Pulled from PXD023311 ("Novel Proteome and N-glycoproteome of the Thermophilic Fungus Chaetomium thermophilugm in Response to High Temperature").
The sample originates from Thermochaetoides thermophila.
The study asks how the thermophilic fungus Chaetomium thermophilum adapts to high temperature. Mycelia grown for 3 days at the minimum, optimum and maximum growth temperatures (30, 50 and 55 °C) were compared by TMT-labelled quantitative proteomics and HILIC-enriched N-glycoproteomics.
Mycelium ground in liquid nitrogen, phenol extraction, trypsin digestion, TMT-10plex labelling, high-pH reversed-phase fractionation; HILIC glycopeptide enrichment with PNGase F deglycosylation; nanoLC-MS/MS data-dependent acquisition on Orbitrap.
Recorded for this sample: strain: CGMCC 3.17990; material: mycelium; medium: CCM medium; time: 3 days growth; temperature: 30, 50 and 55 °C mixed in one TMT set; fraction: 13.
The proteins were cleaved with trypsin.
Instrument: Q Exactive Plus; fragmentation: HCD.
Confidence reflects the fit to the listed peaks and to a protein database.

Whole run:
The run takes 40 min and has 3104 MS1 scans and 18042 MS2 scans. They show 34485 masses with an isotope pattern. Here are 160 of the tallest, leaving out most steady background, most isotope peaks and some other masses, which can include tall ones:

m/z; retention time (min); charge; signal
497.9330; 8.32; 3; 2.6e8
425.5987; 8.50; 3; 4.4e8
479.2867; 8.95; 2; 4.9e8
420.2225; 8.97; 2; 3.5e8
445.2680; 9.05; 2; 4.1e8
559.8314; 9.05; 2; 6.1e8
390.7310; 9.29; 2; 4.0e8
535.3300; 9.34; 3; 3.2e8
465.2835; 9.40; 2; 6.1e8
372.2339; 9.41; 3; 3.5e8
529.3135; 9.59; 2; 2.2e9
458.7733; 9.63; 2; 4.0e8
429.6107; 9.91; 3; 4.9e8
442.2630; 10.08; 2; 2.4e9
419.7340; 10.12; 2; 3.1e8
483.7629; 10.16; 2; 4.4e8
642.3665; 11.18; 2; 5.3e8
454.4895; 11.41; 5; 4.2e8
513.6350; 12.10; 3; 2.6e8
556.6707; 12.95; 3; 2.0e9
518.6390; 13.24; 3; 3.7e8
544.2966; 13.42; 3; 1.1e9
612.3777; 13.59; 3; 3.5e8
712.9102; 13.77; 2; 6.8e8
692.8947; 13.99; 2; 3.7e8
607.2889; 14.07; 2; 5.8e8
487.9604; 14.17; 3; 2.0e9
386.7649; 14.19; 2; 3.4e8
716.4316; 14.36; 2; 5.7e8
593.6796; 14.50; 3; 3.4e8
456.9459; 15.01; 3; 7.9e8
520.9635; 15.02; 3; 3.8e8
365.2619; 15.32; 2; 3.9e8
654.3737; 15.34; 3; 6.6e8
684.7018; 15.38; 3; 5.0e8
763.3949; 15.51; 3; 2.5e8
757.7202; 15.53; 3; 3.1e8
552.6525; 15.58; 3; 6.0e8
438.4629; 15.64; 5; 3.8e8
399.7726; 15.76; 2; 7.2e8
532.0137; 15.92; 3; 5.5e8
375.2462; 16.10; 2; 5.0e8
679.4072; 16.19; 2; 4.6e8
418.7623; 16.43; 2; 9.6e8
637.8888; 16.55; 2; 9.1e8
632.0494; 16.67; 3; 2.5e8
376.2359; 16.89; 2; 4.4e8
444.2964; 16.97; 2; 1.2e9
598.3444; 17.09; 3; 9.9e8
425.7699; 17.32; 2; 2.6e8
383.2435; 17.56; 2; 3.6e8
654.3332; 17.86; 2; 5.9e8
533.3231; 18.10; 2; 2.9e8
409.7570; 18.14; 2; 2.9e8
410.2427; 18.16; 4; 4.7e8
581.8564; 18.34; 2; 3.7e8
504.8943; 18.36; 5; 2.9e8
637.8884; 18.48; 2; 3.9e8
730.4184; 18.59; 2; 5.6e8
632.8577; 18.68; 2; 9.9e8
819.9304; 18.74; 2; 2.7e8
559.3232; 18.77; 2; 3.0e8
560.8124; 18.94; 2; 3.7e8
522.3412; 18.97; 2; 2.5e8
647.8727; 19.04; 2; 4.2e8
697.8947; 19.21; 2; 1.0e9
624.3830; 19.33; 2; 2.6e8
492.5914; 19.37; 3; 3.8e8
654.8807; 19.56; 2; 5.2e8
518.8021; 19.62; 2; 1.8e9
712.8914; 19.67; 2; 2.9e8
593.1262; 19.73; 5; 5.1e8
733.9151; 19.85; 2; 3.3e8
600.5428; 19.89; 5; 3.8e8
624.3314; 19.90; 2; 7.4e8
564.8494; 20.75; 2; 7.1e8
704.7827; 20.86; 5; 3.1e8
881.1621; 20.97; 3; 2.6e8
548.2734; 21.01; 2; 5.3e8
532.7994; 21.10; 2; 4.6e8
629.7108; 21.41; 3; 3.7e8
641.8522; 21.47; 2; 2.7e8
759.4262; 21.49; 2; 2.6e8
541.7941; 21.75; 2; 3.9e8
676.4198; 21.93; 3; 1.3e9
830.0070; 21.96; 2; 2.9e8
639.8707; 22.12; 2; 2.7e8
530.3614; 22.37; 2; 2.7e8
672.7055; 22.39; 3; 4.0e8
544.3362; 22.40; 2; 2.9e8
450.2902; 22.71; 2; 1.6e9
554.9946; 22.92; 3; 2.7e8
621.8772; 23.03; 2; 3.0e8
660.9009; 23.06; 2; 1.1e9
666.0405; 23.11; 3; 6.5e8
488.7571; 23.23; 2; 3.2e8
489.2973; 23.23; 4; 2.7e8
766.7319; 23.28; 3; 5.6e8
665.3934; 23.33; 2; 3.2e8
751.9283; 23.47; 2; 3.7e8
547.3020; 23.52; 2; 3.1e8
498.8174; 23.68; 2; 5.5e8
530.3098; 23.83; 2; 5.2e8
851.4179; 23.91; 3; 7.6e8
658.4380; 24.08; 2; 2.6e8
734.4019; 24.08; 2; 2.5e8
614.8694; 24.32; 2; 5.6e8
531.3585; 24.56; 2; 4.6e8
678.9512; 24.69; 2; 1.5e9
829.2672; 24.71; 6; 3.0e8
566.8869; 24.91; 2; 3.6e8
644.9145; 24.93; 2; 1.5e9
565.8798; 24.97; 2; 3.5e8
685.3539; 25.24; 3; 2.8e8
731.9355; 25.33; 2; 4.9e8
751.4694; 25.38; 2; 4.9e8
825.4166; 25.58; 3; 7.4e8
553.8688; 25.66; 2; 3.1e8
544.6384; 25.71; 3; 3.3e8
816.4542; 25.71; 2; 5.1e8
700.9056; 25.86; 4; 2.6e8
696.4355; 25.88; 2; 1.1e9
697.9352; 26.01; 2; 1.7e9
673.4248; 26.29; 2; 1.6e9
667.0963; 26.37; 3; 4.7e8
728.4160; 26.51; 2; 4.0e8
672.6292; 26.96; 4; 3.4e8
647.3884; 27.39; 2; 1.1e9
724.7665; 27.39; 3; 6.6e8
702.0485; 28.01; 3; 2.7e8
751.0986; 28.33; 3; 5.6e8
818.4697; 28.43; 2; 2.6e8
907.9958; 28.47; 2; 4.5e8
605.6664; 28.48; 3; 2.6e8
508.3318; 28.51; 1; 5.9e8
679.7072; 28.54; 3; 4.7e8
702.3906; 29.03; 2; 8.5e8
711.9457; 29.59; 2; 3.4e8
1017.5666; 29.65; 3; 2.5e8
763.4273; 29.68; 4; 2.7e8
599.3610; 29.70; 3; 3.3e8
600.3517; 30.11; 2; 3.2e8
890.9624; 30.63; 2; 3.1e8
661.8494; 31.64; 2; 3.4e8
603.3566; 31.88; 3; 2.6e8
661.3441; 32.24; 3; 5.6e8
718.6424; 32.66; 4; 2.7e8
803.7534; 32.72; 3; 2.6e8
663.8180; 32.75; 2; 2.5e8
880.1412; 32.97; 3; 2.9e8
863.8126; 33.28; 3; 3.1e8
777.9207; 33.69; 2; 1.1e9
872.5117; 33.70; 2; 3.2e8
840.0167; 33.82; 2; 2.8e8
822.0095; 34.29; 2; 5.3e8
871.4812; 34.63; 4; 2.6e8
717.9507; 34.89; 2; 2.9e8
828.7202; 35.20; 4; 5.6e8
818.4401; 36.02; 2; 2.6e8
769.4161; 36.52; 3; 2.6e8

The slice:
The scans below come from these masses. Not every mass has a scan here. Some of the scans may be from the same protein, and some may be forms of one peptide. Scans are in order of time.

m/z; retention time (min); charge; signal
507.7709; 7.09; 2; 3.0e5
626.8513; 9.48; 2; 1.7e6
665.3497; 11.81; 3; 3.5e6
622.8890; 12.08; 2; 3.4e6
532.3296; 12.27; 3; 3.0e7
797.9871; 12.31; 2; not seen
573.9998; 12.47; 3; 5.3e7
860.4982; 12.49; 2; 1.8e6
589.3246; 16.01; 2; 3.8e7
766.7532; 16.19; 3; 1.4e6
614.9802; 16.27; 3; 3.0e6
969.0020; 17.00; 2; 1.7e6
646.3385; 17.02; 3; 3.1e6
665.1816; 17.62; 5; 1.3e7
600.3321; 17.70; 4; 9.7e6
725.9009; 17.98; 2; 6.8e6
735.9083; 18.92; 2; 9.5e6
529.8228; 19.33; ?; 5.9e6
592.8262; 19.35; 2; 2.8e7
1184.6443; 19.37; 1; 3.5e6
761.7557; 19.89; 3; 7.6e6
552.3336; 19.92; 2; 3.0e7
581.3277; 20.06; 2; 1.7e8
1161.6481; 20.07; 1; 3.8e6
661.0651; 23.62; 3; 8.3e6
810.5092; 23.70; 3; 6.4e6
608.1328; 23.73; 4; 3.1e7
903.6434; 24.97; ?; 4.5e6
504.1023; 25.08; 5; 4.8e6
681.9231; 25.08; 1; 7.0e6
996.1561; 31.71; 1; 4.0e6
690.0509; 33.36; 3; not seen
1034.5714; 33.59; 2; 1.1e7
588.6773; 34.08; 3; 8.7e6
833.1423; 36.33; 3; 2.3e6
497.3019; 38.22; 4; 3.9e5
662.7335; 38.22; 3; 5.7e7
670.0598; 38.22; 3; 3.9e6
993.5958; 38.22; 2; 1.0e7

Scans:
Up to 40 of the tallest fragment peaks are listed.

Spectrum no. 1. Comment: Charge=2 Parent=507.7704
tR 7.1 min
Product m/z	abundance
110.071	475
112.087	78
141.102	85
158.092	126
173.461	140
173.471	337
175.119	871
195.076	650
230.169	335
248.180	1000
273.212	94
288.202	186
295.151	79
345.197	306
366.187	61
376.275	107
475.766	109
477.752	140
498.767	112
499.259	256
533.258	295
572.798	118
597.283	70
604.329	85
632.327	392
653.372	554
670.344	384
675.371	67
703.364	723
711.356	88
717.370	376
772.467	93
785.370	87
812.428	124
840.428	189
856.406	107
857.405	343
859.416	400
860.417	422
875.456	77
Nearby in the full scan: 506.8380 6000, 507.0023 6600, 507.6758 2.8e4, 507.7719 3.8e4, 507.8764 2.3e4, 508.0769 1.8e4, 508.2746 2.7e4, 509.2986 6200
Identified fragments: 175.119 -> y1 | 670.344 -> y6 | 345.197 -> b1 | 533.258 -> b3 | 632.327 -> b4 | 703.364 -> b5 | 840.428 -> b6 | 158.092 -> y1-NH3 | 295.151 -> y2-NH3 | 366.187 -> y3-NH3 | 604.329 -> a4 | 675.371 -> a5 | 812.428 -> a6 | 498.767 -> p-H2O(2+) | 499.259 -> p-NH3(2+) | 110.071 -> immonium H | 112.087 -> immonium R-NH3 | 230.169 -> cleaved tag
Candidates, best first:
1. [TMT6plex]-DGMVAHR	confident

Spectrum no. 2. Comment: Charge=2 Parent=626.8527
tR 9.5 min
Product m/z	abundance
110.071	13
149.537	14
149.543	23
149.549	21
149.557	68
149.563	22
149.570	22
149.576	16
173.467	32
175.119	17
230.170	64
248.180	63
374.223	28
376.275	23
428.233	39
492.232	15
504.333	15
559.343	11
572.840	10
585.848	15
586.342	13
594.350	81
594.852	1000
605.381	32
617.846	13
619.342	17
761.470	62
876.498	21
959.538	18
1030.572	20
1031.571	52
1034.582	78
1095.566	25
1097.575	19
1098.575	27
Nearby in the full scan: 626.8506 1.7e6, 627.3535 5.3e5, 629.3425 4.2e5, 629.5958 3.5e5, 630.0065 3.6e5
Identified fragments: 376.275 -> y1 | 504.333 -> y2 | 605.381 -> y3 | 761.470 -> y5 | 876.498 -> y6 | 492.232 -> b2 | 428.233 -> b2-CH4SO | 594.852 -> p-CH4SO(2+) | 617.846 -> p-H2O(2+) | 230.170 -> cleaved tag
Candidates, best first:
1. [TMT6plex]-M[Oxidation]DGVTQK[TMT6plex]	fairly confident

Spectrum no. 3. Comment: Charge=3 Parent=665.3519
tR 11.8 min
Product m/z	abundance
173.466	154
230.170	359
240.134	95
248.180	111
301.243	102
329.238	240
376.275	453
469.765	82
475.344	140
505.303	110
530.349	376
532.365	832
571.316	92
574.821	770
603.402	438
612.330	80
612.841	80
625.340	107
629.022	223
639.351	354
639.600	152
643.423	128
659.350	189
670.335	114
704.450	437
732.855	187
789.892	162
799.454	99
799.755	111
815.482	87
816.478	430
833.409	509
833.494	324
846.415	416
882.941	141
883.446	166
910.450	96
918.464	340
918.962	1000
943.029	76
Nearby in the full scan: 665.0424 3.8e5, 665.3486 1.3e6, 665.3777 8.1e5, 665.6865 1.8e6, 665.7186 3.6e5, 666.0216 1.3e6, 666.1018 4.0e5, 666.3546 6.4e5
Identified fragments: 376.275 -> y1 | 530.349 -> y3 | 574.821 -> y10(2+) | 789.892 -> y16(2+) | 833.409 -> y17(2+) | 329.238 -> b1 | 846.415 -> b8 | 732.855 -> b15(2+) | 301.243 -> a1 | 659.350 -> p-H2O(3+) | 230.170 -> cleaved tag
Candidates, best first:
1. [TMT6plex]-VSGSGGGDGGSGGFRPGK[TMT6plex]	fairly confident

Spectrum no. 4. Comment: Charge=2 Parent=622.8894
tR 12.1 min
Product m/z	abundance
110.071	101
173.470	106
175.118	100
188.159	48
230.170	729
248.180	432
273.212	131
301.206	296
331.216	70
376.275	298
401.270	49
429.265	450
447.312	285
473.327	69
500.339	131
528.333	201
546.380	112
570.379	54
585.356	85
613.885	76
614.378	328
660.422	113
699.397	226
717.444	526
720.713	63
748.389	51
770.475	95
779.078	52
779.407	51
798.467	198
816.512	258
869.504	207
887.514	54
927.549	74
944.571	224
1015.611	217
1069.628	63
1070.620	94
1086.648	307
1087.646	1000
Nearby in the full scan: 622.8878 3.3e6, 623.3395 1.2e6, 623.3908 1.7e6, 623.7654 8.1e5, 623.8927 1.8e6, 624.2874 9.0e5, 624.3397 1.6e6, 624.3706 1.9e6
Identified fragments: 376.275 -> y1 | 447.312 -> y2 | 546.380 -> y3 | 660.422 -> y4 | 717.444 -> y5 | 816.512 -> y6 | 944.571 -> y7 | 301.206 -> b1 | 429.265 -> b2 | 528.333 -> b3 | 585.356 -> b4 | 699.397 -> b5 | 798.467 -> b6 | 869.504 -> b7 | 927.549 -> y7-NH3 | 273.212 -> a1 | 401.270 -> a2 | 500.339 -> a3 | 770.475 -> a6 | 613.885 -> p-H2O(2+) | 614.378 -> p-NH3(2+) | 230.170 -> cleaved tag
Candidates, best first:
1. [TMT6plex]-AQVGNVAK[TMT6plex]	confident

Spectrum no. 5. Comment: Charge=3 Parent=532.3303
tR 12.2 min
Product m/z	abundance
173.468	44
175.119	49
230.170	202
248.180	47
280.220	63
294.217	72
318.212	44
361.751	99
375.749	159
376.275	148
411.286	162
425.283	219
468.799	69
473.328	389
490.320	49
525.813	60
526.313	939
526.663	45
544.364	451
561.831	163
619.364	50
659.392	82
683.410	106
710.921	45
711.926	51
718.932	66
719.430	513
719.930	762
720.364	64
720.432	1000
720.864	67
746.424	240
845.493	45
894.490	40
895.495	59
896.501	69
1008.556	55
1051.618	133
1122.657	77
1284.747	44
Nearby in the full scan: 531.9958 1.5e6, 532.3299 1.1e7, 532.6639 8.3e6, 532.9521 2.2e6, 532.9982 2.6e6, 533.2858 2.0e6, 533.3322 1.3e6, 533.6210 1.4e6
Identified fragments: 376.275 -> y1 | 473.328 -> y2 | 544.364 -> y3 | 659.392 -> y4 | 746.424 -> y5 | 845.493 -> y6 | 1008.556 -> y7 | 294.217 -> b1(2+) | 375.749 -> b2(2+) | 425.283 -> b3(2+) | 468.799 -> b4(2+) | 1051.618 -> b5 | 526.313 -> b5(2+) | 1122.657 -> b6 | 561.831 -> b6(2+) | 230.170 -> cleaved tag
Candidates, best first:
1. [TMT6plex]-K[TMT6plex]YVSDAPK[TMT6plex]	confident

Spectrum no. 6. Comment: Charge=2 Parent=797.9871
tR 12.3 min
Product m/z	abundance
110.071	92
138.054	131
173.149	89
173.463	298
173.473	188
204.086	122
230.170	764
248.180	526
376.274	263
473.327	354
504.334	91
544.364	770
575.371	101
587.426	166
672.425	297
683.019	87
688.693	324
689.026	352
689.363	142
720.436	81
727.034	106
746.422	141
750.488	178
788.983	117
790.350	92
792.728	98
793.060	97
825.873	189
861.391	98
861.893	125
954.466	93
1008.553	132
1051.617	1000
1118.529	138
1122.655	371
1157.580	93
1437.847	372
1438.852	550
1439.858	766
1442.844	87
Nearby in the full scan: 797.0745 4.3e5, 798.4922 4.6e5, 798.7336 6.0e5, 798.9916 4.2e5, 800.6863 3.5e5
The same neutral mass as scan 5, at another charge and at about the same time. The peaks in common include that scan's b5, b6, y1, y2, y3, y5 and y7.
Identified fragments: 376.274 -> y1 | 473.327 -> y2 | 544.364 -> y3 | 746.422 -> y5 | 1008.553 -> y7 | 587.426 -> b1 | 750.488 -> b2 | 1051.617 -> b5 | 1122.655 -> b6 | 788.983 -> p-H2O(2+) | 230.170 -> cleaved tag
Candidates, best first:
1. [TMT6plex]-K[TMT6plex]YVSDAPK[TMT6plex]	confident

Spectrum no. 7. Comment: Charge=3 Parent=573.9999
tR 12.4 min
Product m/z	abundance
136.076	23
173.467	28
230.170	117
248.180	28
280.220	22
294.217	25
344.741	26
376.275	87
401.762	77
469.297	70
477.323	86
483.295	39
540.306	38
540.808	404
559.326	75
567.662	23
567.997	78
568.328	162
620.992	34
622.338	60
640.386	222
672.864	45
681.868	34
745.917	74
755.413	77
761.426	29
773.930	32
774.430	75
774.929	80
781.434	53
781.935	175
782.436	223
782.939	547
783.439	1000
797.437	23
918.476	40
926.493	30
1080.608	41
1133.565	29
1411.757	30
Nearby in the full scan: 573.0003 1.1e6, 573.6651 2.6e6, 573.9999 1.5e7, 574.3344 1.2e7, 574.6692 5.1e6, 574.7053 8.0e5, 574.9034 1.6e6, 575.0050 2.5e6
Identified fragments: 376.275 -> y1 | 477.323 -> y2 | 640.386 -> y3 | 755.413 -> y4 | 918.476 -> y5 | 1133.565 -> y7 | 294.217 -> b1(2+) | 344.741 -> b2(2+) | 401.762 -> b3(2+) | 483.295 -> b4(2+) | 1080.608 -> b5 | 540.808 -> b5(2+) | 622.338 -> b6(2+) | 672.864 -> b7(2+) | 567.997 -> p-H2O(3+) | 568.328 -> p-NH3(3+) | 136.076 -> immonium Y | 230.170 -> cleaved tag
Candidates, best first:
1. [TMT6plex]-K[TMT6plex]TNYDYTK[TMT6plex]	confident

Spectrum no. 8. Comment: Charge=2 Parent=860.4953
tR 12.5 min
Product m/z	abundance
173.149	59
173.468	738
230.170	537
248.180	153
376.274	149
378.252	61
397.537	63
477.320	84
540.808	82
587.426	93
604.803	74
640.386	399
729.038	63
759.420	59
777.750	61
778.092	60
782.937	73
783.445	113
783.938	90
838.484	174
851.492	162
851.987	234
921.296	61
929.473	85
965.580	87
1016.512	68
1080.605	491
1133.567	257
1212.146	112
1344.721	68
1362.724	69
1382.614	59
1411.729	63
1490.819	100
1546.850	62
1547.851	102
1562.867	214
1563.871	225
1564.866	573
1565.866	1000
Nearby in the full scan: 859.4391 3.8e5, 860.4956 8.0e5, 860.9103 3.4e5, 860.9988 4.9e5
The same neutral mass as scan 7, in a different charge state and at about the same time. The peaks in common include scan 7's b5, b5(2+), y1, y2, y3 and y7.
Identified fragments: 376.274 -> y1 | 477.320 -> y2 | 640.386 -> y3 | 1133.567 -> y7 | 587.426 -> b1 | 965.580 -> b4 | 1080.605 -> b5 | 540.808 -> b5(2+) | 1344.721 -> b7 | 851.492 -> p-H2O(2+) | 851.987 -> p-NH3(2+) | 230.170 -> cleaved tag
Candidates, best first:
1. [TMT6plex]-K[TMT6plex]TNYDYTK[TMT6plex]	confident

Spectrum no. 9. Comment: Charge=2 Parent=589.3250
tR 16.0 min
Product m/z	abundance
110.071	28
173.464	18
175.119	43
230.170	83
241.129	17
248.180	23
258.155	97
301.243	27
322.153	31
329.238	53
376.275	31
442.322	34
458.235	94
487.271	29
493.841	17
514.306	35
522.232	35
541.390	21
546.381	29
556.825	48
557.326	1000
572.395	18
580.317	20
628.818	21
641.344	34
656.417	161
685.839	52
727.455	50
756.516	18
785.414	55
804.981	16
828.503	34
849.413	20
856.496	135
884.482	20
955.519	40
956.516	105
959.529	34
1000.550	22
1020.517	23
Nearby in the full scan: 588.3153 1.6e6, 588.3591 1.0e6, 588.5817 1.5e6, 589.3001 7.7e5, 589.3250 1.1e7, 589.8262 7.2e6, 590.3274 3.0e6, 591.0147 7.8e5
Identified fragments: 175.119 -> y1 | 322.153 -> y2 | 522.232 -> y4 | 849.413 -> y7 | 329.238 -> b1 | 442.322 -> b2 | 541.390 -> b3 | 656.417 -> b4 | 727.455 -> b5 | 856.496 -> b6 | 258.155 -> y2-CH4SO | 458.235 -> y4-CH4SO | 785.414 -> y7-CH4SO | 301.243 -> a1 | 828.503 -> a6 | 557.326 -> p-CH4SO(2+) | 580.317 -> p-H2O(2+) | 230.170 -> cleaved tag
Candidates, best first:
1. [TMT6plex]-VLVDAEM[Oxidation]R	confident

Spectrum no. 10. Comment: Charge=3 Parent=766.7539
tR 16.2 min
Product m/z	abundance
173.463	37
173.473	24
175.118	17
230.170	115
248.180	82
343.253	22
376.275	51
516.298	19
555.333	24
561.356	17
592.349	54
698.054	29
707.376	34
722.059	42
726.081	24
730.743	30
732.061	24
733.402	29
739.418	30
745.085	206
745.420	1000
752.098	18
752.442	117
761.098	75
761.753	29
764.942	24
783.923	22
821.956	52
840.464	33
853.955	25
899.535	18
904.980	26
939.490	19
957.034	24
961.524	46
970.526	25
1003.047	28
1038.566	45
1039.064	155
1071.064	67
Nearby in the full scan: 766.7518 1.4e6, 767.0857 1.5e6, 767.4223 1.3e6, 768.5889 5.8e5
Identified fragments: 376.275 -> y1 | 592.349 -> y3 | 707.376 -> y4 | 733.402 -> y9(2+) | 783.923 -> y10(2+) | 840.464 -> y11(2+) | 904.980 -> y12(2+) | 961.524 -> b6 | 853.955 -> b11(2+) | 555.333 -> b3-CH4SO | 745.420 -> p-CH4SO(3+) | 230.170 -> cleaved tag
Candidates, best first:
1. [TMT6plex]-M[Oxidation]LEITQTGK[TMT6plex]DDSEK[TMT6plex]	fairly confident

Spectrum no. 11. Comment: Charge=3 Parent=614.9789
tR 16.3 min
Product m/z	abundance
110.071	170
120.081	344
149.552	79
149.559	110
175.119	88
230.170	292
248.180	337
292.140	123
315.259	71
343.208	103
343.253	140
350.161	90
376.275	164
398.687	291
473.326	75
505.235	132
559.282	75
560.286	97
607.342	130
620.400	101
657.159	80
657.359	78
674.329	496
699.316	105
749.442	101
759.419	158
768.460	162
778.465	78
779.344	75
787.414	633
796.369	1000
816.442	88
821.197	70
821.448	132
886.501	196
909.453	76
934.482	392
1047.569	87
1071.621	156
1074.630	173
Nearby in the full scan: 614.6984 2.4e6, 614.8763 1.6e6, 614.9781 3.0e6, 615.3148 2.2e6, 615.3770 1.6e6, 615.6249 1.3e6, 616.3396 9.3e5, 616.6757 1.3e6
Identified fragments: 175.119 -> y1 | 505.235 -> y4 | 699.316 -> y5 | 350.161 -> y5(2+) | 796.369 -> y6 | 398.687 -> y6(2+) | 909.453 -> y7 | 560.286 -> b4 | 674.329 -> b6 | 787.414 -> b7 | 934.482 -> b8 | 1047.569 -> b9 | 779.344 -> y6-NH3 | 759.419 -> a7 | 292.140 -> PH[Carbamidomethyl] internal | 110.071 -> immonium H | 120.081 -> immonium F | 230.170 -> cleaved tag
Candidates, best first:
1. [TMT6plex]-GASDGGIFIPH[Carbamidomethyl]SENR	leaning

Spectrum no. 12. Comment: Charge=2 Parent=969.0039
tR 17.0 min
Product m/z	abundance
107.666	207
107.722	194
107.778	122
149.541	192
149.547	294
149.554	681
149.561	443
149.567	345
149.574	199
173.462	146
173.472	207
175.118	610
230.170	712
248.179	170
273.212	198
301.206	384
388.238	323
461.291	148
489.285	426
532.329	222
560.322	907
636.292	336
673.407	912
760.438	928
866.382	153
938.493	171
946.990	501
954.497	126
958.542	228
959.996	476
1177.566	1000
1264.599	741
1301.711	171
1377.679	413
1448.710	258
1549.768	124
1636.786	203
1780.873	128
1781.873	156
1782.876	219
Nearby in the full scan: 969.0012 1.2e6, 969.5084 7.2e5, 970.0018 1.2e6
Identified fragments: 175.118 -> y1 | 636.292 -> y6 | 866.382 -> y8 | 1177.566 -> y11 | 1264.599 -> y12 | 1377.679 -> y13 | 1448.710 -> y14 | 1549.768 -> y15 | 1636.786 -> y16 | 301.206 -> b1 | 388.238 -> b2 | 489.285 -> b3 | 560.322 -> b4 | 673.407 -> b5 | 760.438 -> b6 | 958.542 -> b8 | 1301.711 -> b11 | 273.212 -> a1 | 461.291 -> a3 | 532.329 -> a4 | 959.996 -> p-H2O(2+) | 230.170 -> cleaved tag
Candidates, best first:
1. [TMT6plex]-ASTALSPTLTETSTGDR	confident

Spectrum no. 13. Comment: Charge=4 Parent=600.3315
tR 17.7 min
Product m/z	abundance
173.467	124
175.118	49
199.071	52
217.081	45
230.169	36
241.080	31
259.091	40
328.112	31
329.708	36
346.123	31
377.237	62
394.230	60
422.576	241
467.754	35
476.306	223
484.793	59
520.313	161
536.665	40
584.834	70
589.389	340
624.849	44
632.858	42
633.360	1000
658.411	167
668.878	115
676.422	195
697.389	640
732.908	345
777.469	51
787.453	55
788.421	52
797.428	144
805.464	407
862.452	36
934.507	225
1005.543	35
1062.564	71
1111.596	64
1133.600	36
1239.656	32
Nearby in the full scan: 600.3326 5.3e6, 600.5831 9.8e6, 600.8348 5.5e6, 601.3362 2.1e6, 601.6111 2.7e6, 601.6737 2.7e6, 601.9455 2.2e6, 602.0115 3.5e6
Identified fragments: 175.118 -> y1 | 484.793 -> y6(2+) | 520.313 -> y7(2+) | 584.834 -> y8(2+) | 633.360 -> y9(2+) | 422.576 -> y9(3+) | 668.878 -> y10(2+) | 697.389 -> y11(2+) | 732.908 -> y12(2+) | 797.428 -> y13(2+) | 377.237 -> b1 | 476.306 -> b2 | 589.389 -> b3 | 676.422 -> b4 | 805.464 -> b5 | 934.507 -> b6 | 1005.543 -> b7 | 1062.564 -> b8 | 1133.600 -> b9 | 624.849 -> y9-NH3(2+) | 788.421 -> y13-H2O(2+) | 658.411 -> b4-H2O | 787.453 -> b5-H2O | 777.469 -> a5 | 199.071 -> SE-H2O internal | 217.081 -> SE internal | 241.080 -> EE-H2O internal | 259.091 -> EE internal | 328.112 -> SEE-H2O internal | 346.123 -> SEE internal | 230.169 -> cleaved tag
Candidates, best first:
1. [TMT6plex]-FVLSEEAGAPEAHK[TMT6plex]EAVR	confident

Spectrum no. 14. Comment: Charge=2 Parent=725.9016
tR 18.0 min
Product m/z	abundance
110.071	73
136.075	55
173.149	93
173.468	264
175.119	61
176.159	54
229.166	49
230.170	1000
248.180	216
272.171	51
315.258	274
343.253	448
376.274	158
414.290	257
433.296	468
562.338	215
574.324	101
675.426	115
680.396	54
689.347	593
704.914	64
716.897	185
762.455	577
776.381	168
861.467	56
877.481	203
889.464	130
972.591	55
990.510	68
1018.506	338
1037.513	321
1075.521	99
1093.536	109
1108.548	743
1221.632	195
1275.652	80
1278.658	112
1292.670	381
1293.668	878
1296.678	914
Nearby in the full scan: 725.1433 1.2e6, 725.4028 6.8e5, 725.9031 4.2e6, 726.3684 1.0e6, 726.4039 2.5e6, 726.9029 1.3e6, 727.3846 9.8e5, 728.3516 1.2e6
Identified fragments: 376.274 -> y1 | 433.296 -> y2 | 562.338 -> y3 | 675.426 -> y4 | 762.455 -> y5 | 877.481 -> y6 | 1037.513 -> y7 | 1108.548 -> y8 | 343.253 -> b1 | 414.290 -> b2 | 574.324 -> b3 | 689.347 -> b4 | 776.381 -> b5 | 889.464 -> b6 | 1018.506 -> b7 | 1075.521 -> b8 | 315.258 -> a1 | 861.467 -> a6 | 990.510 -> a7 | 716.897 -> p-H2O(2+) | 230.170 -> cleaved tag
Candidates, best first:
1. [TMT6plex]-IAC[Carbamidomethyl]DSLEGK[TMT6plex]	confident

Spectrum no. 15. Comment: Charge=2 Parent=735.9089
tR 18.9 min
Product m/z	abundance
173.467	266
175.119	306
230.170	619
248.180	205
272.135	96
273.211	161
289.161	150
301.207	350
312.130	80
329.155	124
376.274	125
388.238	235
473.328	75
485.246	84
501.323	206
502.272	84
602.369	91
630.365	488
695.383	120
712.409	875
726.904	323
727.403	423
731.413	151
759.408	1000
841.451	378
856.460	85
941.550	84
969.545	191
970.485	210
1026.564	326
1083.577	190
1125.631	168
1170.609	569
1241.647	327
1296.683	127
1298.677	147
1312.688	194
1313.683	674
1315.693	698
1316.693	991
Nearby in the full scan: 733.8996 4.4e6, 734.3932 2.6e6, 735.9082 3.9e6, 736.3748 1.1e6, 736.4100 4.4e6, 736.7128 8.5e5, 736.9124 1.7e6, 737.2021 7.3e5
Identified fragments: 175.119 -> y1 | 289.161 -> y2 | 502.272 -> y5 | 712.409 -> y7 | 841.451 -> y8 | 970.485 -> y9 | 1083.577 -> y10 | 1170.609 -> y11 | 301.207 -> b1 | 388.238 -> b2 | 501.323 -> b3 | 630.365 -> b4 | 759.408 -> b5 | 856.460 -> b6 | 969.545 -> b7 | 1026.564 -> b8 | 1125.631 -> b9 | 272.135 -> y2-NH3 | 329.155 -> y3-NH3 | 485.246 -> y5-NH3 | 695.383 -> y7-NH3 | 273.211 -> a1 | 473.328 -> a3 | 602.369 -> a4 | 731.413 -> a5 | 941.550 -> a7 | 726.904 -> p-H2O(2+) | 230.170 -> cleaved tag | 727.403 -> p-H2O(2+) iso1
Candidates, best first:
1. [TMT6plex]-ASLEEPLGVGNR	confident

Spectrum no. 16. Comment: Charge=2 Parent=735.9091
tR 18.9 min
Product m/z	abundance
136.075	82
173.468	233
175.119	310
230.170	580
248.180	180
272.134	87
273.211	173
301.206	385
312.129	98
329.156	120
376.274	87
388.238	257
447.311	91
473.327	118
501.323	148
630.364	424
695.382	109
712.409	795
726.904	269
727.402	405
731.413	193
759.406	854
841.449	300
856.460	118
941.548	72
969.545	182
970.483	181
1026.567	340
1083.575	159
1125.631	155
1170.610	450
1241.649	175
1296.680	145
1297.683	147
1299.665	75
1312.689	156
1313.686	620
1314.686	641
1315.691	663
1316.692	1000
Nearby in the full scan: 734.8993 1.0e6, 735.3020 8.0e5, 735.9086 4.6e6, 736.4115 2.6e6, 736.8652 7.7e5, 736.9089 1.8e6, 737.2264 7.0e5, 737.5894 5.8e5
Same precursor as scan 15 and at about the same time. Shared peaks include scan 15's b7, b8, b9, y1, y7, y8, y10 and y11.
Identified fragments: 175.119 -> y1 | 712.409 -> y7 | 841.449 -> y8 | 1083.575 -> y10 | 1170.610 -> y11 | 301.206 -> b1 | 388.238 -> b2 | 501.323 -> b3 | 630.364 -> b4 | 759.406 -> b5 | 856.460 -> b6 | 969.545 -> b7 | 1026.567 -> b8 | 1125.631 -> b9 | 272.134 -> y2-NH3 | 329.156 -> y3-NH3 | 695.382 -> y7-NH3 | 273.211 -> a1 | 473.327 -> a3 | 731.413 -> a5 | 941.548 -> a7 | 726.904 -> p-H2O(2+) | 230.170 -> cleaved tag | 727.402 -> p-H2O(2+) iso1
Candidates, best first:
1. [TMT6plex]-ASLEEPLGVGNR	confident

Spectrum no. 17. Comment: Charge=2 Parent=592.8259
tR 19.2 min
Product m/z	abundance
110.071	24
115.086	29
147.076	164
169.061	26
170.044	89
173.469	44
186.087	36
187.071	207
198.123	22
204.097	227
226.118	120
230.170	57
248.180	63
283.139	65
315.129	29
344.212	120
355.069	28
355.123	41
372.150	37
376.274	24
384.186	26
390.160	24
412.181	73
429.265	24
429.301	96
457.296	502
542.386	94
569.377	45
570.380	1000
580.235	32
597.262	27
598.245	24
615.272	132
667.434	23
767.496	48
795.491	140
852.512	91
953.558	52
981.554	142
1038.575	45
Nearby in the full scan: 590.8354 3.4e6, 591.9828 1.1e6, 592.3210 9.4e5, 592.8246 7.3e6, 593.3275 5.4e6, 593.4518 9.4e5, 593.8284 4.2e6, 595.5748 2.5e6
Identified fragments: 147.076 -> y1 | 204.097 -> y2 | 390.160 -> y4 | 615.272 -> y6 | 344.212 -> b1 | 457.296 -> b2 | 570.380 -> b3 | 667.434 -> b4 | 795.491 -> b5 | 852.512 -> b6 | 981.554 -> b7 | 1038.575 -> b8 | 186.087 -> y2-H2O | 187.071 -> y2-NH3 | 315.129 -> y3-H2O | 372.150 -> y4-H2O | 597.262 -> y6-H2O | 598.245 -> y6-NH3 | 429.301 -> a2 | 542.386 -> a3 | 767.496 -> a5 | 953.558 -> a7 | 198.123 -> PQ-CO internal | 226.118 -> PQ internal | 283.139 -> PQG internal | 412.181 -> PQGE internal | 230.170 -> cleaved tag
Candidates, best first:
1. [TMT6plex]-NLLPQGEGQ	confident

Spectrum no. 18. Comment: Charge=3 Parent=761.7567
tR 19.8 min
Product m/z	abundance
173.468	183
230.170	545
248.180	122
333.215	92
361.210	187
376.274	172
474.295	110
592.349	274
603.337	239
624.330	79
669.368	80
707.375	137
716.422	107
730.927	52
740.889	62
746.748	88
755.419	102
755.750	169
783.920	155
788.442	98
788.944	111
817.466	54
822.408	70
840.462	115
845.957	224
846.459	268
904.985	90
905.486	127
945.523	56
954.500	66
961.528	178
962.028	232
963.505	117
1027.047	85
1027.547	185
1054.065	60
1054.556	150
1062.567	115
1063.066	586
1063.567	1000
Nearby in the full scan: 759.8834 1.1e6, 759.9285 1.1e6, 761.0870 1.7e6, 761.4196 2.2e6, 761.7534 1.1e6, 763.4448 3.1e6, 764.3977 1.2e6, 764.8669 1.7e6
Identified fragments: 376.274 -> y1 | 592.349 -> y3 | 707.375 -> y4 | 822.408 -> y5 | 669.368 -> y8(2+) | 783.920 -> y10(2+) | 840.462 -> y11(2+) | 904.985 -> y12(2+) | 961.528 -> y13(2+) | 361.210 -> b1 | 474.295 -> b2 | 603.337 -> b3 | 716.422 -> b4 | 817.466 -> b5 | 945.523 -> b6 | 730.927 -> b9(2+) | 788.442 -> b10(2+) | 845.957 -> b11(2+) | 333.215 -> a1 | 755.419 -> p-H2O(3+) | 755.750 -> p-NH3(3+) | 230.170 -> cleaved tag | 788.944 -> b10(2+) iso1 | 846.459 -> b11(2+) iso1 | 905.486 -> y12(2+) iso1 | 962.028 -> y13(2+) iso1
Candidates, best first:
1. [TMT6plex]-MLEITQTGK[TMT6plex]DDSEK[TMT6plex] at M+1	confident

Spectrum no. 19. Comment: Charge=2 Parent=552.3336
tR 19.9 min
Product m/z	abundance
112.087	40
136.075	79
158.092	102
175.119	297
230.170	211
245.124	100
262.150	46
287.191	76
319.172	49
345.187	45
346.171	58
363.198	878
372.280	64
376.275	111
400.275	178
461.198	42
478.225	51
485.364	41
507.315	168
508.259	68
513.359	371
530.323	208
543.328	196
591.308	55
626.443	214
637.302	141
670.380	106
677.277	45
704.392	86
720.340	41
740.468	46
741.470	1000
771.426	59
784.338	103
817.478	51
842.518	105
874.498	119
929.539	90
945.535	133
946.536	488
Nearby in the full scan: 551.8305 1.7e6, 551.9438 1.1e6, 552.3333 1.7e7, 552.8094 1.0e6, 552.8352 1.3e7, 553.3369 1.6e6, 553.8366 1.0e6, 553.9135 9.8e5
Identified fragments: 175.119 -> y1 | 262.150 -> y2 | 363.198 -> y3 | 478.225 -> y4 | 591.308 -> y5 | 704.392 -> y6 | 817.478 -> y7 | 287.191 -> b1 | 400.275 -> b2 | 513.359 -> b3 | 626.443 -> b4 | 741.470 -> b5 | 842.518 -> b6 | 158.092 -> y1-NH3 | 245.124 -> y2-NH3 | 345.187 -> y3-H2O | 346.171 -> y3-NH3 | 461.198 -> y4-NH3 | 372.280 -> a2 | 485.364 -> a3 | 543.328 -> p-H2O(2+) | 112.087 -> immonium R-NH3 | 230.170 -> cleaved tag
Candidates, best first:
1. [TMT6plex]-GLLIDTSR	confident

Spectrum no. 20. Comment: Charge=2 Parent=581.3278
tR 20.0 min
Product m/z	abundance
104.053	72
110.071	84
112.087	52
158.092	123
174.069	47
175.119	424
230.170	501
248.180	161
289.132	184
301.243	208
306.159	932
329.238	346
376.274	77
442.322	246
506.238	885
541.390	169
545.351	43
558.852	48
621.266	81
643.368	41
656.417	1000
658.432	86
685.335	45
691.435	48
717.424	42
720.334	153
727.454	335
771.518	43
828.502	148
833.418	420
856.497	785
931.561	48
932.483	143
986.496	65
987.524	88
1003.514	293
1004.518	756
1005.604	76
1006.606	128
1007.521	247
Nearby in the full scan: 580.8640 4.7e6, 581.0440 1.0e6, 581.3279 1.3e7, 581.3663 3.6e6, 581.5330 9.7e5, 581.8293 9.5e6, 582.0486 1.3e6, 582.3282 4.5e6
Against scan 9, the neutral mass is about 15.99 Da lighter. Recurring here: scan 9's b1, b2, b3, b4, b5, b6 and y1. Moved by the same mass: that scan's y2 to 306.159, y4 to 506.238, y7 to 833.418.
Identified fragments: 175.119 -> y1 | 306.159 -> y2 | 506.238 -> y4 | 621.266 -> y5 | 720.334 -> y6 | 833.418 -> y7 | 329.238 -> b1 | 442.322 -> b2 | 541.390 -> b3 | 656.417 -> b4 | 727.454 -> b5 | 856.497 -> b6 | 158.092 -> y1-NH3 | 289.132 -> y2-NH3 | 301.243 -> a1 | 828.502 -> a6 | 104.053 -> immonium M | 112.087 -> immonium R-NH3 | 230.170 -> cleaved tag
Candidates, best first:
1. [TMT6plex]-VLVDAEMR	confident

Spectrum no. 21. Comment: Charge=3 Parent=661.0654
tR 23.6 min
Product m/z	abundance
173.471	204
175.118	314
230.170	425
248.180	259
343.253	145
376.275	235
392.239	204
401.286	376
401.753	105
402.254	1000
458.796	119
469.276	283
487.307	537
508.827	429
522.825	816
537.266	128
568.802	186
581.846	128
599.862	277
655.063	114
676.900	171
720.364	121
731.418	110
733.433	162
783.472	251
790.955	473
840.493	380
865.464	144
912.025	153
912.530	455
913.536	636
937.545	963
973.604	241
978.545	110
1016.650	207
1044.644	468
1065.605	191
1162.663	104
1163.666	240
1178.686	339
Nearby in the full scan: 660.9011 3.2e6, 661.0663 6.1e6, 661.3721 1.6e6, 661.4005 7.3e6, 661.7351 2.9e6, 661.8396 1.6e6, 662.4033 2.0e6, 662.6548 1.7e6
Identified fragments: 175.118 -> y1 | 401.286 -> y3 | 783.472 -> y7 | 392.239 -> y7(2+) | 840.493 -> y8 | 937.545 -> y9 | 469.276 -> y9(2+) | 1065.605 -> y11 | 1178.686 -> y12 | 402.254 -> b3(2+) | 458.796 -> b4(2+) | 973.604 -> b5 | 487.307 -> b5(2+) | 1044.644 -> b6 | 522.825 -> b6(2+) | 599.862 -> b8(2+) | 676.900 -> b10(2+) | 790.955 -> b12(2+) | 1016.650 -> a6 | 655.063 -> p-H2O(3+) | 537.266 -> PGPGID internal | 230.170 -> cleaved tag
Candidates, best first:
1. [TMT6plex]-K[TMT6plex]TDLGAPGPGIDLLR	confident

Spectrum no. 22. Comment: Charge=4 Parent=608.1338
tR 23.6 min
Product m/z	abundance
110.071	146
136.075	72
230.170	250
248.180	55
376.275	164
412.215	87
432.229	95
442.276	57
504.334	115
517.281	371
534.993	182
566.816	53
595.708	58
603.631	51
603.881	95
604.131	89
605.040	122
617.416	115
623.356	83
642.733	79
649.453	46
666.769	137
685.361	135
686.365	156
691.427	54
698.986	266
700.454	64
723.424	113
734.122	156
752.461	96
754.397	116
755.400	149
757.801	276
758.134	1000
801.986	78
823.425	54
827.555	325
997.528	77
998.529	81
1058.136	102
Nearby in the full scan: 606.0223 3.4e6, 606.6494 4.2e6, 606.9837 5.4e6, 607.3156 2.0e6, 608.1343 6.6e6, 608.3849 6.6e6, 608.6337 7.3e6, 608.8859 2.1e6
Identified fragments: 376.275 -> y1 | 504.334 -> y2 | 617.416 -> y3 | 827.555 -> y5 | 649.453 -> y7(2+) | 698.986 -> y8(2+) | 666.769 -> y11(3+) | 432.229 -> b2 | 517.281 -> b5(2+) | 566.816 -> b6(2+) | 623.356 -> b7(2+) | 801.986 -> b8(2+) | 534.993 -> b8(3+) | 605.040 -> b10(3+) | 642.733 -> b11(3+) | 603.631 -> p-H2O(4+) | 603.881 -> p-NH3(4+) | 230.170 -> cleaved tag | 604.131 -> p-NH3(4+) iso1
Candidates, best first:
1. [TMT6plex]-SDK[TMT6plex]EDVLK[TMT6plex]PLLQK[TMT6plex]	confident

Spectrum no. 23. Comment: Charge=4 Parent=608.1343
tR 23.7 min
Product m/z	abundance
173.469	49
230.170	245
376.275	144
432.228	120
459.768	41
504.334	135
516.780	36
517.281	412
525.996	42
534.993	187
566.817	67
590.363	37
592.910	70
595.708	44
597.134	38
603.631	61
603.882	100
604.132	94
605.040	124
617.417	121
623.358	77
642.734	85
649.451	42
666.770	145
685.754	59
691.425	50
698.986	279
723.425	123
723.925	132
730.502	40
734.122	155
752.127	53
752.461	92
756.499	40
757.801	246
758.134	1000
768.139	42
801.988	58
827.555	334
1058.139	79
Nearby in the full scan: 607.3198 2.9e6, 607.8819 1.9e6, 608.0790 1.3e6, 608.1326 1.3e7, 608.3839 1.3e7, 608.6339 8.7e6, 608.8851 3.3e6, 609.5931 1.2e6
Same precursor as scan 22 and at about the same time. Recurring here: scan 22's b11(3+), y1, y2, y3, y5, y7(2+), y8(2+) and y11(3+).
Identified fragments: 376.275 -> y1 | 504.334 -> y2 | 617.417 -> y3 | 730.502 -> y4 | 827.555 -> y5 | 592.910 -> y6(2+) | 649.451 -> y7(2+) | 698.986 -> y8(2+) | 756.499 -> y9(2+) | 666.770 -> y11(3+) | 432.228 -> b2 | 459.768 -> b4(2+) | 517.281 -> b5(2+) | 566.817 -> b6(2+) | 623.358 -> b7(2+) | 801.988 -> b8(2+) | 534.993 -> b8(3+) | 605.040 -> b10(3+) | 642.734 -> b11(3+) | 603.631 -> p-H2O(4+) | 603.882 -> p-NH3(4+) | 230.170 -> cleaved tag | 604.132 -> p-NH3(4+) iso1
Candidates, best first:
1. [TMT6plex]-SDK[TMT6plex]EDVLK[TMT6plex]PLLQK[TMT6plex]	confident

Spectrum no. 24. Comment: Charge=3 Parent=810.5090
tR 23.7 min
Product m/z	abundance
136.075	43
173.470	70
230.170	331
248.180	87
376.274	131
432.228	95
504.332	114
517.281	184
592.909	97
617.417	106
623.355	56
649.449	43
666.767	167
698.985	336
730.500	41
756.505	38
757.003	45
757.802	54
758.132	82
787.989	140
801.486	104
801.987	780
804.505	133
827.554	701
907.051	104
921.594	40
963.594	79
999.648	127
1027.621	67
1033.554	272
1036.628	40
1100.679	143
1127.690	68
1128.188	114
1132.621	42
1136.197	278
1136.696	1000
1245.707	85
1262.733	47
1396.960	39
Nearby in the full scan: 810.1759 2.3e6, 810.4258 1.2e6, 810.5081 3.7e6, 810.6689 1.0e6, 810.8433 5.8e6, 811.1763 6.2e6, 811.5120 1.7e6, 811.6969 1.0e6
The same neutral mass as scan 22, at another charge and at about the same time. Recurring here: that scan's b8(2+), y1, y2, y3, y5, y7(2+), y8(2+) and y11(3+).
Identified fragments: 376.274 -> y1 | 504.332 -> y2 | 617.417 -> y3 | 730.500 -> y4 | 827.554 -> y5 | 592.909 -> y6(2+) | 649.449 -> y7(2+) | 1396.960 -> y8 | 698.985 -> y8(2+) | 999.648 -> y11(2+) | 666.767 -> y11(3+) | 432.228 -> b2 | 1033.554 -> b5 | 517.281 -> b5(2+) | 1132.621 -> b6 | 1245.707 -> b7 | 623.355 -> b7(2+) | 801.987 -> b8(2+) | 907.051 -> b10(2+) | 963.594 -> b11(2+) | 1027.621 -> b12(2+) | 804.505 -> p-H2O(3+) | 230.170 -> cleaved tag
Candidates, best first:
1. [TMT6plex]-SDK[TMT6plex]EDVLK[TMT6plex]PLLQK[TMT6plex]	confident

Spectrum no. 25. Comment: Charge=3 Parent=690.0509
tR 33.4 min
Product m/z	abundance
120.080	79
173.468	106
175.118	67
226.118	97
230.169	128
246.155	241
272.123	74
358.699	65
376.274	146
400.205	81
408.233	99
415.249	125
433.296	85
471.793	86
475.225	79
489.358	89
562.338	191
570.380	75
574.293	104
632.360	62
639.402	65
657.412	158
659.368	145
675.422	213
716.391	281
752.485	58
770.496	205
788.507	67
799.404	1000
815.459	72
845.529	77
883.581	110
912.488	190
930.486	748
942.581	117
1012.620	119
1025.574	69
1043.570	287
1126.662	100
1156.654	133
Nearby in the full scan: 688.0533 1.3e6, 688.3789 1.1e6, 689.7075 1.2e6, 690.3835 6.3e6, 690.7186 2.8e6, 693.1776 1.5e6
Identified fragments: 175.118 -> y1 | 246.155 -> y2 | 475.225 -> y5 | 574.293 -> y6 | 799.404 -> y8 | 400.205 -> y8(2+) | 912.488 -> y9 | 1025.574 -> y10 | 415.249 -> b2 | 659.368 -> b4 | 716.391 -> b5 | 815.459 -> b6 | 930.486 -> b7 | 1043.570 -> b8 | 1156.654 -> b9 | 226.118 -> PQ internal | 272.123 -> GVD internal | 120.080 -> immonium F | 230.169 -> cleaved tag
Candidates, best first:
1. [TMT6plex]-NAPFGVDLLLPQVGGN[Deamidated]AR	fairly confident

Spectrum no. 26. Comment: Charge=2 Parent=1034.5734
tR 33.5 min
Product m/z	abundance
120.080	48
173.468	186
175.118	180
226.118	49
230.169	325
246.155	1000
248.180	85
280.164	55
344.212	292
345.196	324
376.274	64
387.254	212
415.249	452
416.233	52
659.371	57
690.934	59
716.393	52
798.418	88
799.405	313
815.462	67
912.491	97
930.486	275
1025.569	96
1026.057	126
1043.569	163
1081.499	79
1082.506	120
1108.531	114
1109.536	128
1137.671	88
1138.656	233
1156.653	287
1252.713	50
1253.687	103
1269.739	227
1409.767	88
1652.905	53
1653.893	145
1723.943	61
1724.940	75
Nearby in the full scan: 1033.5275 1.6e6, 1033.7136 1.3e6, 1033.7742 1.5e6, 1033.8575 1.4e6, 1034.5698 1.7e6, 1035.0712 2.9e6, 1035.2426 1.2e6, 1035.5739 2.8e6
The same neutral mass as scan 25, in a different charge state and at about the same time. Shared peaks include that scan's b7, b8, b9, y1, y2, y8, y9 and y10.
Identified fragments: 175.118 -> y1 | 246.155 -> y2 | 799.405 -> y8 | 912.491 -> y9 | 1025.569 -> y10 | 1138.656 -> y11 | 1253.687 -> y12 | 1409.767 -> y14 | 1653.893 -> y16 | 1724.940 -> y17 | 344.212 -> b1 | 415.249 -> b2 | 659.371 -> b4 | 716.393 -> b5 | 815.462 -> b6 | 930.486 -> b7 | 1043.569 -> b8 | 1156.653 -> b9 | 1269.739 -> b10 | 1252.713 -> b10-NH3 | 387.254 -> a2 | 1026.057 -> p-NH3(2+) | 226.118 -> PQ internal | 120.080 -> immonium F | 230.169 -> cleaved tag
Candidates, best first:
1. [TMT6plex]-NAPFGVDLLLPQVGGN[Deamidated]AR	confident

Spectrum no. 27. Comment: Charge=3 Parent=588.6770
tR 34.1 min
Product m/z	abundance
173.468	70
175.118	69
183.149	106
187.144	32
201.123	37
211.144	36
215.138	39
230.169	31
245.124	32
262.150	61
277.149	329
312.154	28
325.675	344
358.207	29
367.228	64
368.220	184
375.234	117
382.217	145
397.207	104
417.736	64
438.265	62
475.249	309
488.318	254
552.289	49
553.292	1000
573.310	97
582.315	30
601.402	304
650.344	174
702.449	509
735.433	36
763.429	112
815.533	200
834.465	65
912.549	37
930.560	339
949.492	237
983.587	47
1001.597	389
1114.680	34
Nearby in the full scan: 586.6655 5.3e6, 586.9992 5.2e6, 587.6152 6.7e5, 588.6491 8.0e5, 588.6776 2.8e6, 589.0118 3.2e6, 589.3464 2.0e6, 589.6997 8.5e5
Identified fragments: 175.118 -> y1 | 262.150 -> y2 | 375.234 -> y3 | 488.318 -> y4 | 601.402 -> y5 | 702.449 -> y6 | 815.533 -> y7 | 930.560 -> y8 | 1001.597 -> y9 | 1114.680 -> y10 | 367.228 -> b1 | 438.265 -> b2 | 553.292 -> b3 | 277.149 -> b3(2+) | 650.344 -> b4 | 325.675 -> b4(2+) | 763.429 -> b5 | 382.217 -> b5(2+) | 834.465 -> b6 | 417.736 -> b6(2+) | 949.492 -> b7 | 475.249 -> b7(2+) | 582.315 -> b9(2+) | 245.124 -> y2-NH3 | 358.207 -> y3-NH3 | 912.549 -> y8-H2O | 983.587 -> y9-H2O | 573.310 -> b9-H2O(2+) | 735.433 -> a5 | 183.149 -> PL-CO internal | 187.144 -> LT-CO internal | 201.123 -> LS internal | 211.144 -> PL internal | 215.138 -> LT internal | 397.207 -> ADPL internal | 230.169 -> cleaved tag
Candidates, best first:
1. [TMT6plex]-HADPLADLTLLLSR	confident

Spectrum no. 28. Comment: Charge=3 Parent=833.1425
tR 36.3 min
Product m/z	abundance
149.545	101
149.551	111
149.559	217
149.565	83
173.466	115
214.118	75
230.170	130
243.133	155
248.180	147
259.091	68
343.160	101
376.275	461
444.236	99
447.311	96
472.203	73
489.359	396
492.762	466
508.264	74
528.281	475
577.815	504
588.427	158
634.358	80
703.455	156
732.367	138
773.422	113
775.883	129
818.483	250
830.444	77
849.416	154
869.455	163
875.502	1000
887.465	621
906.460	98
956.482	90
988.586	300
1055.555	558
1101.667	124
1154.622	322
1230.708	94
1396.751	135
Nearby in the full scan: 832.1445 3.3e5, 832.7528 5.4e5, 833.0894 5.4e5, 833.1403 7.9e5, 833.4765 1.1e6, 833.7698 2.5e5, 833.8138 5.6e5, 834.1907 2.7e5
Identified fragments: 376.275 -> y1 | 489.359 -> y2 | 588.427 -> y3 | 703.455 -> y4 | 818.483 -> y5 | 875.502 -> y6 | 988.586 -> y7 | 1101.667 -> y8 | 1230.708 -> y9 | 773.422 -> b5 | 830.444 -> b6 | 887.465 -> b7 | 1055.555 -> b9 | 1154.622 -> b10 | 1396.751 -> b12 | 869.455 -> b7-H2O | 243.133 -> LE internal | 230.170 -> cleaved tag
Candidates, best first:
1. [TMT6plex]-SVLEDGGPAVLEILGDDVLK[TMT6plex]	confident

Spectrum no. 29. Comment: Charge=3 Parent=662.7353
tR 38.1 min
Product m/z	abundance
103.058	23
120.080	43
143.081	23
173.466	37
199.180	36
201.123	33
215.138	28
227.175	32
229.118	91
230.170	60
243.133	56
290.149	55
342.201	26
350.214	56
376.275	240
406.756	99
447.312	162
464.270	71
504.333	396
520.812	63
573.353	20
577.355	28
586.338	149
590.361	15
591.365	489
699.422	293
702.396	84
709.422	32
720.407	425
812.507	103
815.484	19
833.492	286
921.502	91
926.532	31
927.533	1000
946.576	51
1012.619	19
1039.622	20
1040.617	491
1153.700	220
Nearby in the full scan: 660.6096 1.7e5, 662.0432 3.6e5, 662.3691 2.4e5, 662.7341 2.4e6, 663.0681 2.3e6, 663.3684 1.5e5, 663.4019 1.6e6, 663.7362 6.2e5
Identified fragments: 376.275 -> y1 | 447.312 -> y2 | 504.333 -> y3 | 591.365 -> y4 | 720.407 -> y5 | 833.492 -> y6 | 946.576 -> y7 | 586.338 -> b3 | 699.422 -> b4 | 812.507 -> b5 | 927.533 -> b6 | 1040.617 -> b7 | 1153.700 -> b8 | 573.353 -> y4-H2O | 702.396 -> y5-H2O | 815.484 -> y6-H2O | 1012.619 -> a7 | 199.180 -> LI-CO internal | 201.123 -> ID-CO internal | 215.138 -> EL-CO internal | 227.175 -> LI internal | 229.118 -> ID internal | 243.133 -> EL internal | 342.201 -> LID internal | 230.170 -> cleaved tag
Candidates, best first:
1. [TMT6plex]-LNELIDIIIESGAK[TMT6plex]	confident

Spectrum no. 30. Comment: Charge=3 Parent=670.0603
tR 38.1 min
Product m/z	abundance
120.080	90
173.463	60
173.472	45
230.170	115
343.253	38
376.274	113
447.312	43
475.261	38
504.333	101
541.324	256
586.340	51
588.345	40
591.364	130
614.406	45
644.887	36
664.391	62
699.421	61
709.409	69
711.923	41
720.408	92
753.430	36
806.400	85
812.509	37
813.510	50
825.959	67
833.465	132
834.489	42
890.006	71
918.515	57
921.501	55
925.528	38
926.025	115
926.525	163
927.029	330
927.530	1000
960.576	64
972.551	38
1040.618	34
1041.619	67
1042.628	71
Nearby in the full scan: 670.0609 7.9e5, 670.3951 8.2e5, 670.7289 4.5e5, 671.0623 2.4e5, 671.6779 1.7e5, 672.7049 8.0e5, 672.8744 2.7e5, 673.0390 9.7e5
Identified fragments: none
Candidates, best first: no confident match

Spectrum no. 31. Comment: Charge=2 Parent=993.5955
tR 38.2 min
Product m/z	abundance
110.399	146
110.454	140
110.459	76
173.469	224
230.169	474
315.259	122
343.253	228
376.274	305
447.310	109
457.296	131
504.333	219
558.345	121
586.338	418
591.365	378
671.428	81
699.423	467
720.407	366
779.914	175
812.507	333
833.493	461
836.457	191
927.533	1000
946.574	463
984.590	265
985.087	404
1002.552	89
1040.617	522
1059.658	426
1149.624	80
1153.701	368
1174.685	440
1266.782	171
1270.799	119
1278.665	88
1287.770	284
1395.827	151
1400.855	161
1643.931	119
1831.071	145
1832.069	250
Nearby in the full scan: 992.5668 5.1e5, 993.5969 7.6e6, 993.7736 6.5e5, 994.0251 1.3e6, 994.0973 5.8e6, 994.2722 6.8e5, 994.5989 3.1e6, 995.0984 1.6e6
The same neutral mass as scan 29, in a different charge state and at about the same time. The peaks in common include that scan's b8, y1, y2, y3, y4, y5, y6 and y7.
Identified fragments: 376.274 -> y1 | 447.310 -> y2 | 504.333 -> y3 | 591.365 -> y4 | 720.407 -> y5 | 833.493 -> y6 | 946.574 -> y7 | 1059.658 -> y8 | 1174.685 -> y9 | 1287.770 -> y10 | 1400.855 -> y11 | 1643.931 -> y13 | 343.253 -> b1 | 457.296 -> b2 | 586.338 -> b3 | 699.423 -> b4 | 812.507 -> b5 | 927.533 -> b6 | 1040.617 -> b7 | 1153.701 -> b8 | 1266.782 -> b9 | 1395.827 -> b10 | 315.259 -> a1 | 558.345 -> a3 | 671.428 -> a4 | 984.590 -> p-H2O(2+) | 985.087 -> p-NH3(2+) | 230.169 -> cleaved tag
Candidates, best first:
1. [TMT6plex]-LNELIDIIIESGAK[TMT6plex]	confident

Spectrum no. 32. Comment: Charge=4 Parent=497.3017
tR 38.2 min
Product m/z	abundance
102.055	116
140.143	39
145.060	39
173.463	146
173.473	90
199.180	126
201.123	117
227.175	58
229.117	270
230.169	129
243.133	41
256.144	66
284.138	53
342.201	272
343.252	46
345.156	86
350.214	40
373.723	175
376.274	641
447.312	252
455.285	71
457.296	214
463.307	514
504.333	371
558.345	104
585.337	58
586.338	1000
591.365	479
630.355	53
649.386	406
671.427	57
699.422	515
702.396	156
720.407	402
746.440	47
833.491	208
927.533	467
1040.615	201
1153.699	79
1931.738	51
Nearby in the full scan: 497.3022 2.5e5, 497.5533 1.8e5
Same neutral mass as scan 31, at another charge and at about the same time. The peaks in common include scan 31's b7, b8, y1, y2, y3, y4, y5 and y6.
Identified fragments: 376.274 -> y1 | 447.312 -> y2 | 504.333 -> y3 | 591.365 -> y4 | 720.407 -> y5 | 833.491 -> y6 | 343.252 -> b1 | 457.296 -> b2 | 586.338 -> b3 | 699.422 -> b4 | 927.533 -> b6 | 1040.615 -> b7 | 1153.699 -> b8 | 702.396 -> y5-H2O | 558.345 -> a3 | 671.427 -> a4 | 145.060 -> SG internal | 199.180 -> LI-CO internal | 201.123 -> ID-CO internal | 227.175 -> LI internal | 229.117 -> ID internal | 243.133 -> EL internal | 342.201 -> LID internal | 455.285 -> LIDI internal | 102.055 -> immonium E | 230.169 -> cleaved tag
Candidates, best first:
1. [TMT6plex]-LNELIDIIIESGAK[TMT6plex]	confident

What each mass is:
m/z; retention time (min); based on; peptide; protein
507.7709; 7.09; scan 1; [TMT6plex]-DGMVAHR; DNA polymerase alpha subunit B (G0SHD6)
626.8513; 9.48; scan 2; [TMT6plex]-M[Oxidation]DGVTQK[TMT6plex]; Synaptobrevin (G0SFH8)
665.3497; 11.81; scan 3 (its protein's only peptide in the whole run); [TMT6plex]-VSGSGGGDGGSGGFRPGK[TMT6plex]; Type 1 phosphatases regulator (G0S049) (rests on one peptide)
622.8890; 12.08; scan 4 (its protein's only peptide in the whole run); [TMT6plex]-AQVGNVAK[TMT6plex]; Exportin-T (G0SHK4) (rests on one peptide)
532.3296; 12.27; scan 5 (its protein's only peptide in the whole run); [TMT6plex]-K[TMT6plex]YVSDAPK[TMT6plex]; HT_0063640 (rests on one peptide)
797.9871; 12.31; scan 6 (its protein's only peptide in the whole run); [TMT6plex]-K[TMT6plex]YVSDAPK[TMT6plex]; HT_0063640 (rests on one peptide)
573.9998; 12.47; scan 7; [TMT6plex]-K[TMT6plex]TNYDYTK[TMT6plex]; 2-nitropropane dioxygenase-like protein (G0S8M6)
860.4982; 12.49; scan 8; [TMT6plex]-K[TMT6plex]TNYDYTK[TMT6plex]; 2-nitropropane dioxygenase-like protein (G0S8M6)
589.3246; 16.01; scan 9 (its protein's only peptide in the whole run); [TMT6plex]-VLVDAEM[Oxidation]R; Glutathione S-transferase-like protein (G0S391) (rests on one peptide)
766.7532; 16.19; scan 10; [TMT6plex]-M[Oxidation]LEITQTGK[TMT6plex]DDSEK[TMT6plex]; Beta-hexosaminidase (G0SCL8)
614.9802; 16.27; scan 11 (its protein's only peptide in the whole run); [TMT6plex]-GASDGGIFIPH[Carbamidomethyl]SENR (uncertain); HT_0063640, if the peptide is right (rests on one peptide)
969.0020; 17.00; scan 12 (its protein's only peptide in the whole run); [TMT6plex]-ASTALSPTLTETSTGDR; RBR-type E3 ubiquitin transferase (G0RZY2) (rests on one peptide)
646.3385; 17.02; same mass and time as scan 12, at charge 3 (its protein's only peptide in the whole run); [TMT6plex]-ASTALSPTLTETSTGDR; RBR-type E3 ubiquitin transferase (G0RZY2) (rests on one peptide)
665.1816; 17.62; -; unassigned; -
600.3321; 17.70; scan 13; [TMT6plex]-FVLSEEAGAPEAHK[TMT6plex]EAVR; 2-nitropropane dioxygenase-like protein (G0S8M6)
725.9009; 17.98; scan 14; [TMT6plex]-IAC[Carbamidomethyl]DSLEGK[TMT6plex]; DNA polymerase alpha subunit B (G0SHD6)
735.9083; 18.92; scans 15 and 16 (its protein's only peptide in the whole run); [TMT6plex]-ASLEEPLGVGNR; Putative tRNA (cytidine(32)/guanosine(34)-2'-O)-methyltransferase (G0SA41) (rests on one peptide)
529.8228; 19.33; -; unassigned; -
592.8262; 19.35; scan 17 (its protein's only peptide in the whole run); [TMT6plex]-NLLPQGEGQ; Putative sequence-specific DNA binding protein (G0SDS6) (rests on one peptide)
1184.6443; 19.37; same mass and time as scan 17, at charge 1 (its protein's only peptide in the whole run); [TMT6plex]-NLLPQGEGQ; Putative sequence-specific DNA binding protein (G0SDS6) (rests on one peptide)
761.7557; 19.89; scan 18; [TMT6plex]-MLEITQTGK[TMT6plex]DDSEK[TMT6plex] at M+1; Beta-hexosaminidase (G0SCL8)
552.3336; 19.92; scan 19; [TMT6plex]-GLLIDTSR; Beta-hexosaminidase (G0SCL8)
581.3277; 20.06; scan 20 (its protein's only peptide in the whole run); [TMT6plex]-VLVDAEMR; Glutathione S-transferase-like protein (G0S391) (rests on one peptide)
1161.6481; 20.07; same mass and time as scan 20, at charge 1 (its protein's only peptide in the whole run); [TMT6plex]-VLVDAEMR; Glutathione S-transferase-like protein (G0S391) (rests on one peptide)
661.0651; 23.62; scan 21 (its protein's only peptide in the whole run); [TMT6plex]-K[TMT6plex]TDLGAPGPGIDLLR; Signal recognition particle subunit SRP72 (G0S7U1) (rests on one peptide)
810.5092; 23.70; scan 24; [TMT6plex]-SDK[TMT6plex]EDVLK[TMT6plex]PLLQK[TMT6plex]; Beta-hexosaminidase (G0SCL8)
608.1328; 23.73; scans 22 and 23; [TMT6plex]-SDK[TMT6plex]EDVLK[TMT6plex]PLLQK[TMT6plex]; Beta-hexosaminidase (G0SCL8)
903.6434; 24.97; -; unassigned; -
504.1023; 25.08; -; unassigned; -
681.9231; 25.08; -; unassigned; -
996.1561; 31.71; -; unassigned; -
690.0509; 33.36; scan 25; [TMT6plex]-NAPFGVDLLLPQVGGN[Deamidated]AR; 2-nitropropane dioxygenase-like protein (G0S8M6)
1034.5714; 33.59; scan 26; [TMT6plex]-NAPFGVDLLLPQVGGN[Deamidated]AR; 2-nitropropane dioxygenase-like protein (G0S8M6)
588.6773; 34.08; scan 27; [TMT6plex]-HADPLADLTLLLSR; Synaptobrevin (G0SFH8)
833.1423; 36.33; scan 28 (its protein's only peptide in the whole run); [TMT6plex]-SVLEDGGPAVLEILGDDVLK[TMT6plex]; Isoleucine--tRNA ligase, mitochondrial (G0SHX4) (rests on one peptide)
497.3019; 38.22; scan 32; [TMT6plex]-LNELIDIIIESGAK[TMT6plex]; 2-nitropropane dioxygenase-like protein (G0S8M6)
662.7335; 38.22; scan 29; [TMT6plex]-LNELIDIIIESGAK[TMT6plex]; 2-nitropropane dioxygenase-like protein (G0S8M6)
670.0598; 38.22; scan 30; unassigned; -
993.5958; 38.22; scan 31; [TMT6plex]-LNELIDIIIESGAK[TMT6plex]; 2-nitropropane dioxygenase-like protein (G0S8M6)

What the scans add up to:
- Scans 1 and 14: 2 peptides of DNA polymerase alpha subunit B (CTHT_0069650, G0SHD6, Chaetomium thermophilum). These scans cover residues 314-322 and 700-706 of its 718 residues.
- Scans 2 and 27: 2 peptides of Synaptobrevin (CTHT_0070880, G0SFH8, Chaetomium thermophilum). These scans cover residues 20-33 and 319-325 of its 367 residues.
- Scans 7, 8, 13, 25, 26, 29, 31 and 32: 4 peptides of 2-nitropropane dioxygenase-like protein (CTHT_0038630, G0S8M6, Chaetomium thermophilum). These scans cover residues 72-97, 100-113 and 228-245 of its 382 residues.
- Scans 10, 18, 19, 22, 23 and 24: 3 peptides of Beta-hexosaminidase (CTHT_0057690, G0SCL8, Chaetomium thermophilum). These scans cover residues 109-122, 194-201 and 365-377 of its 582 residues.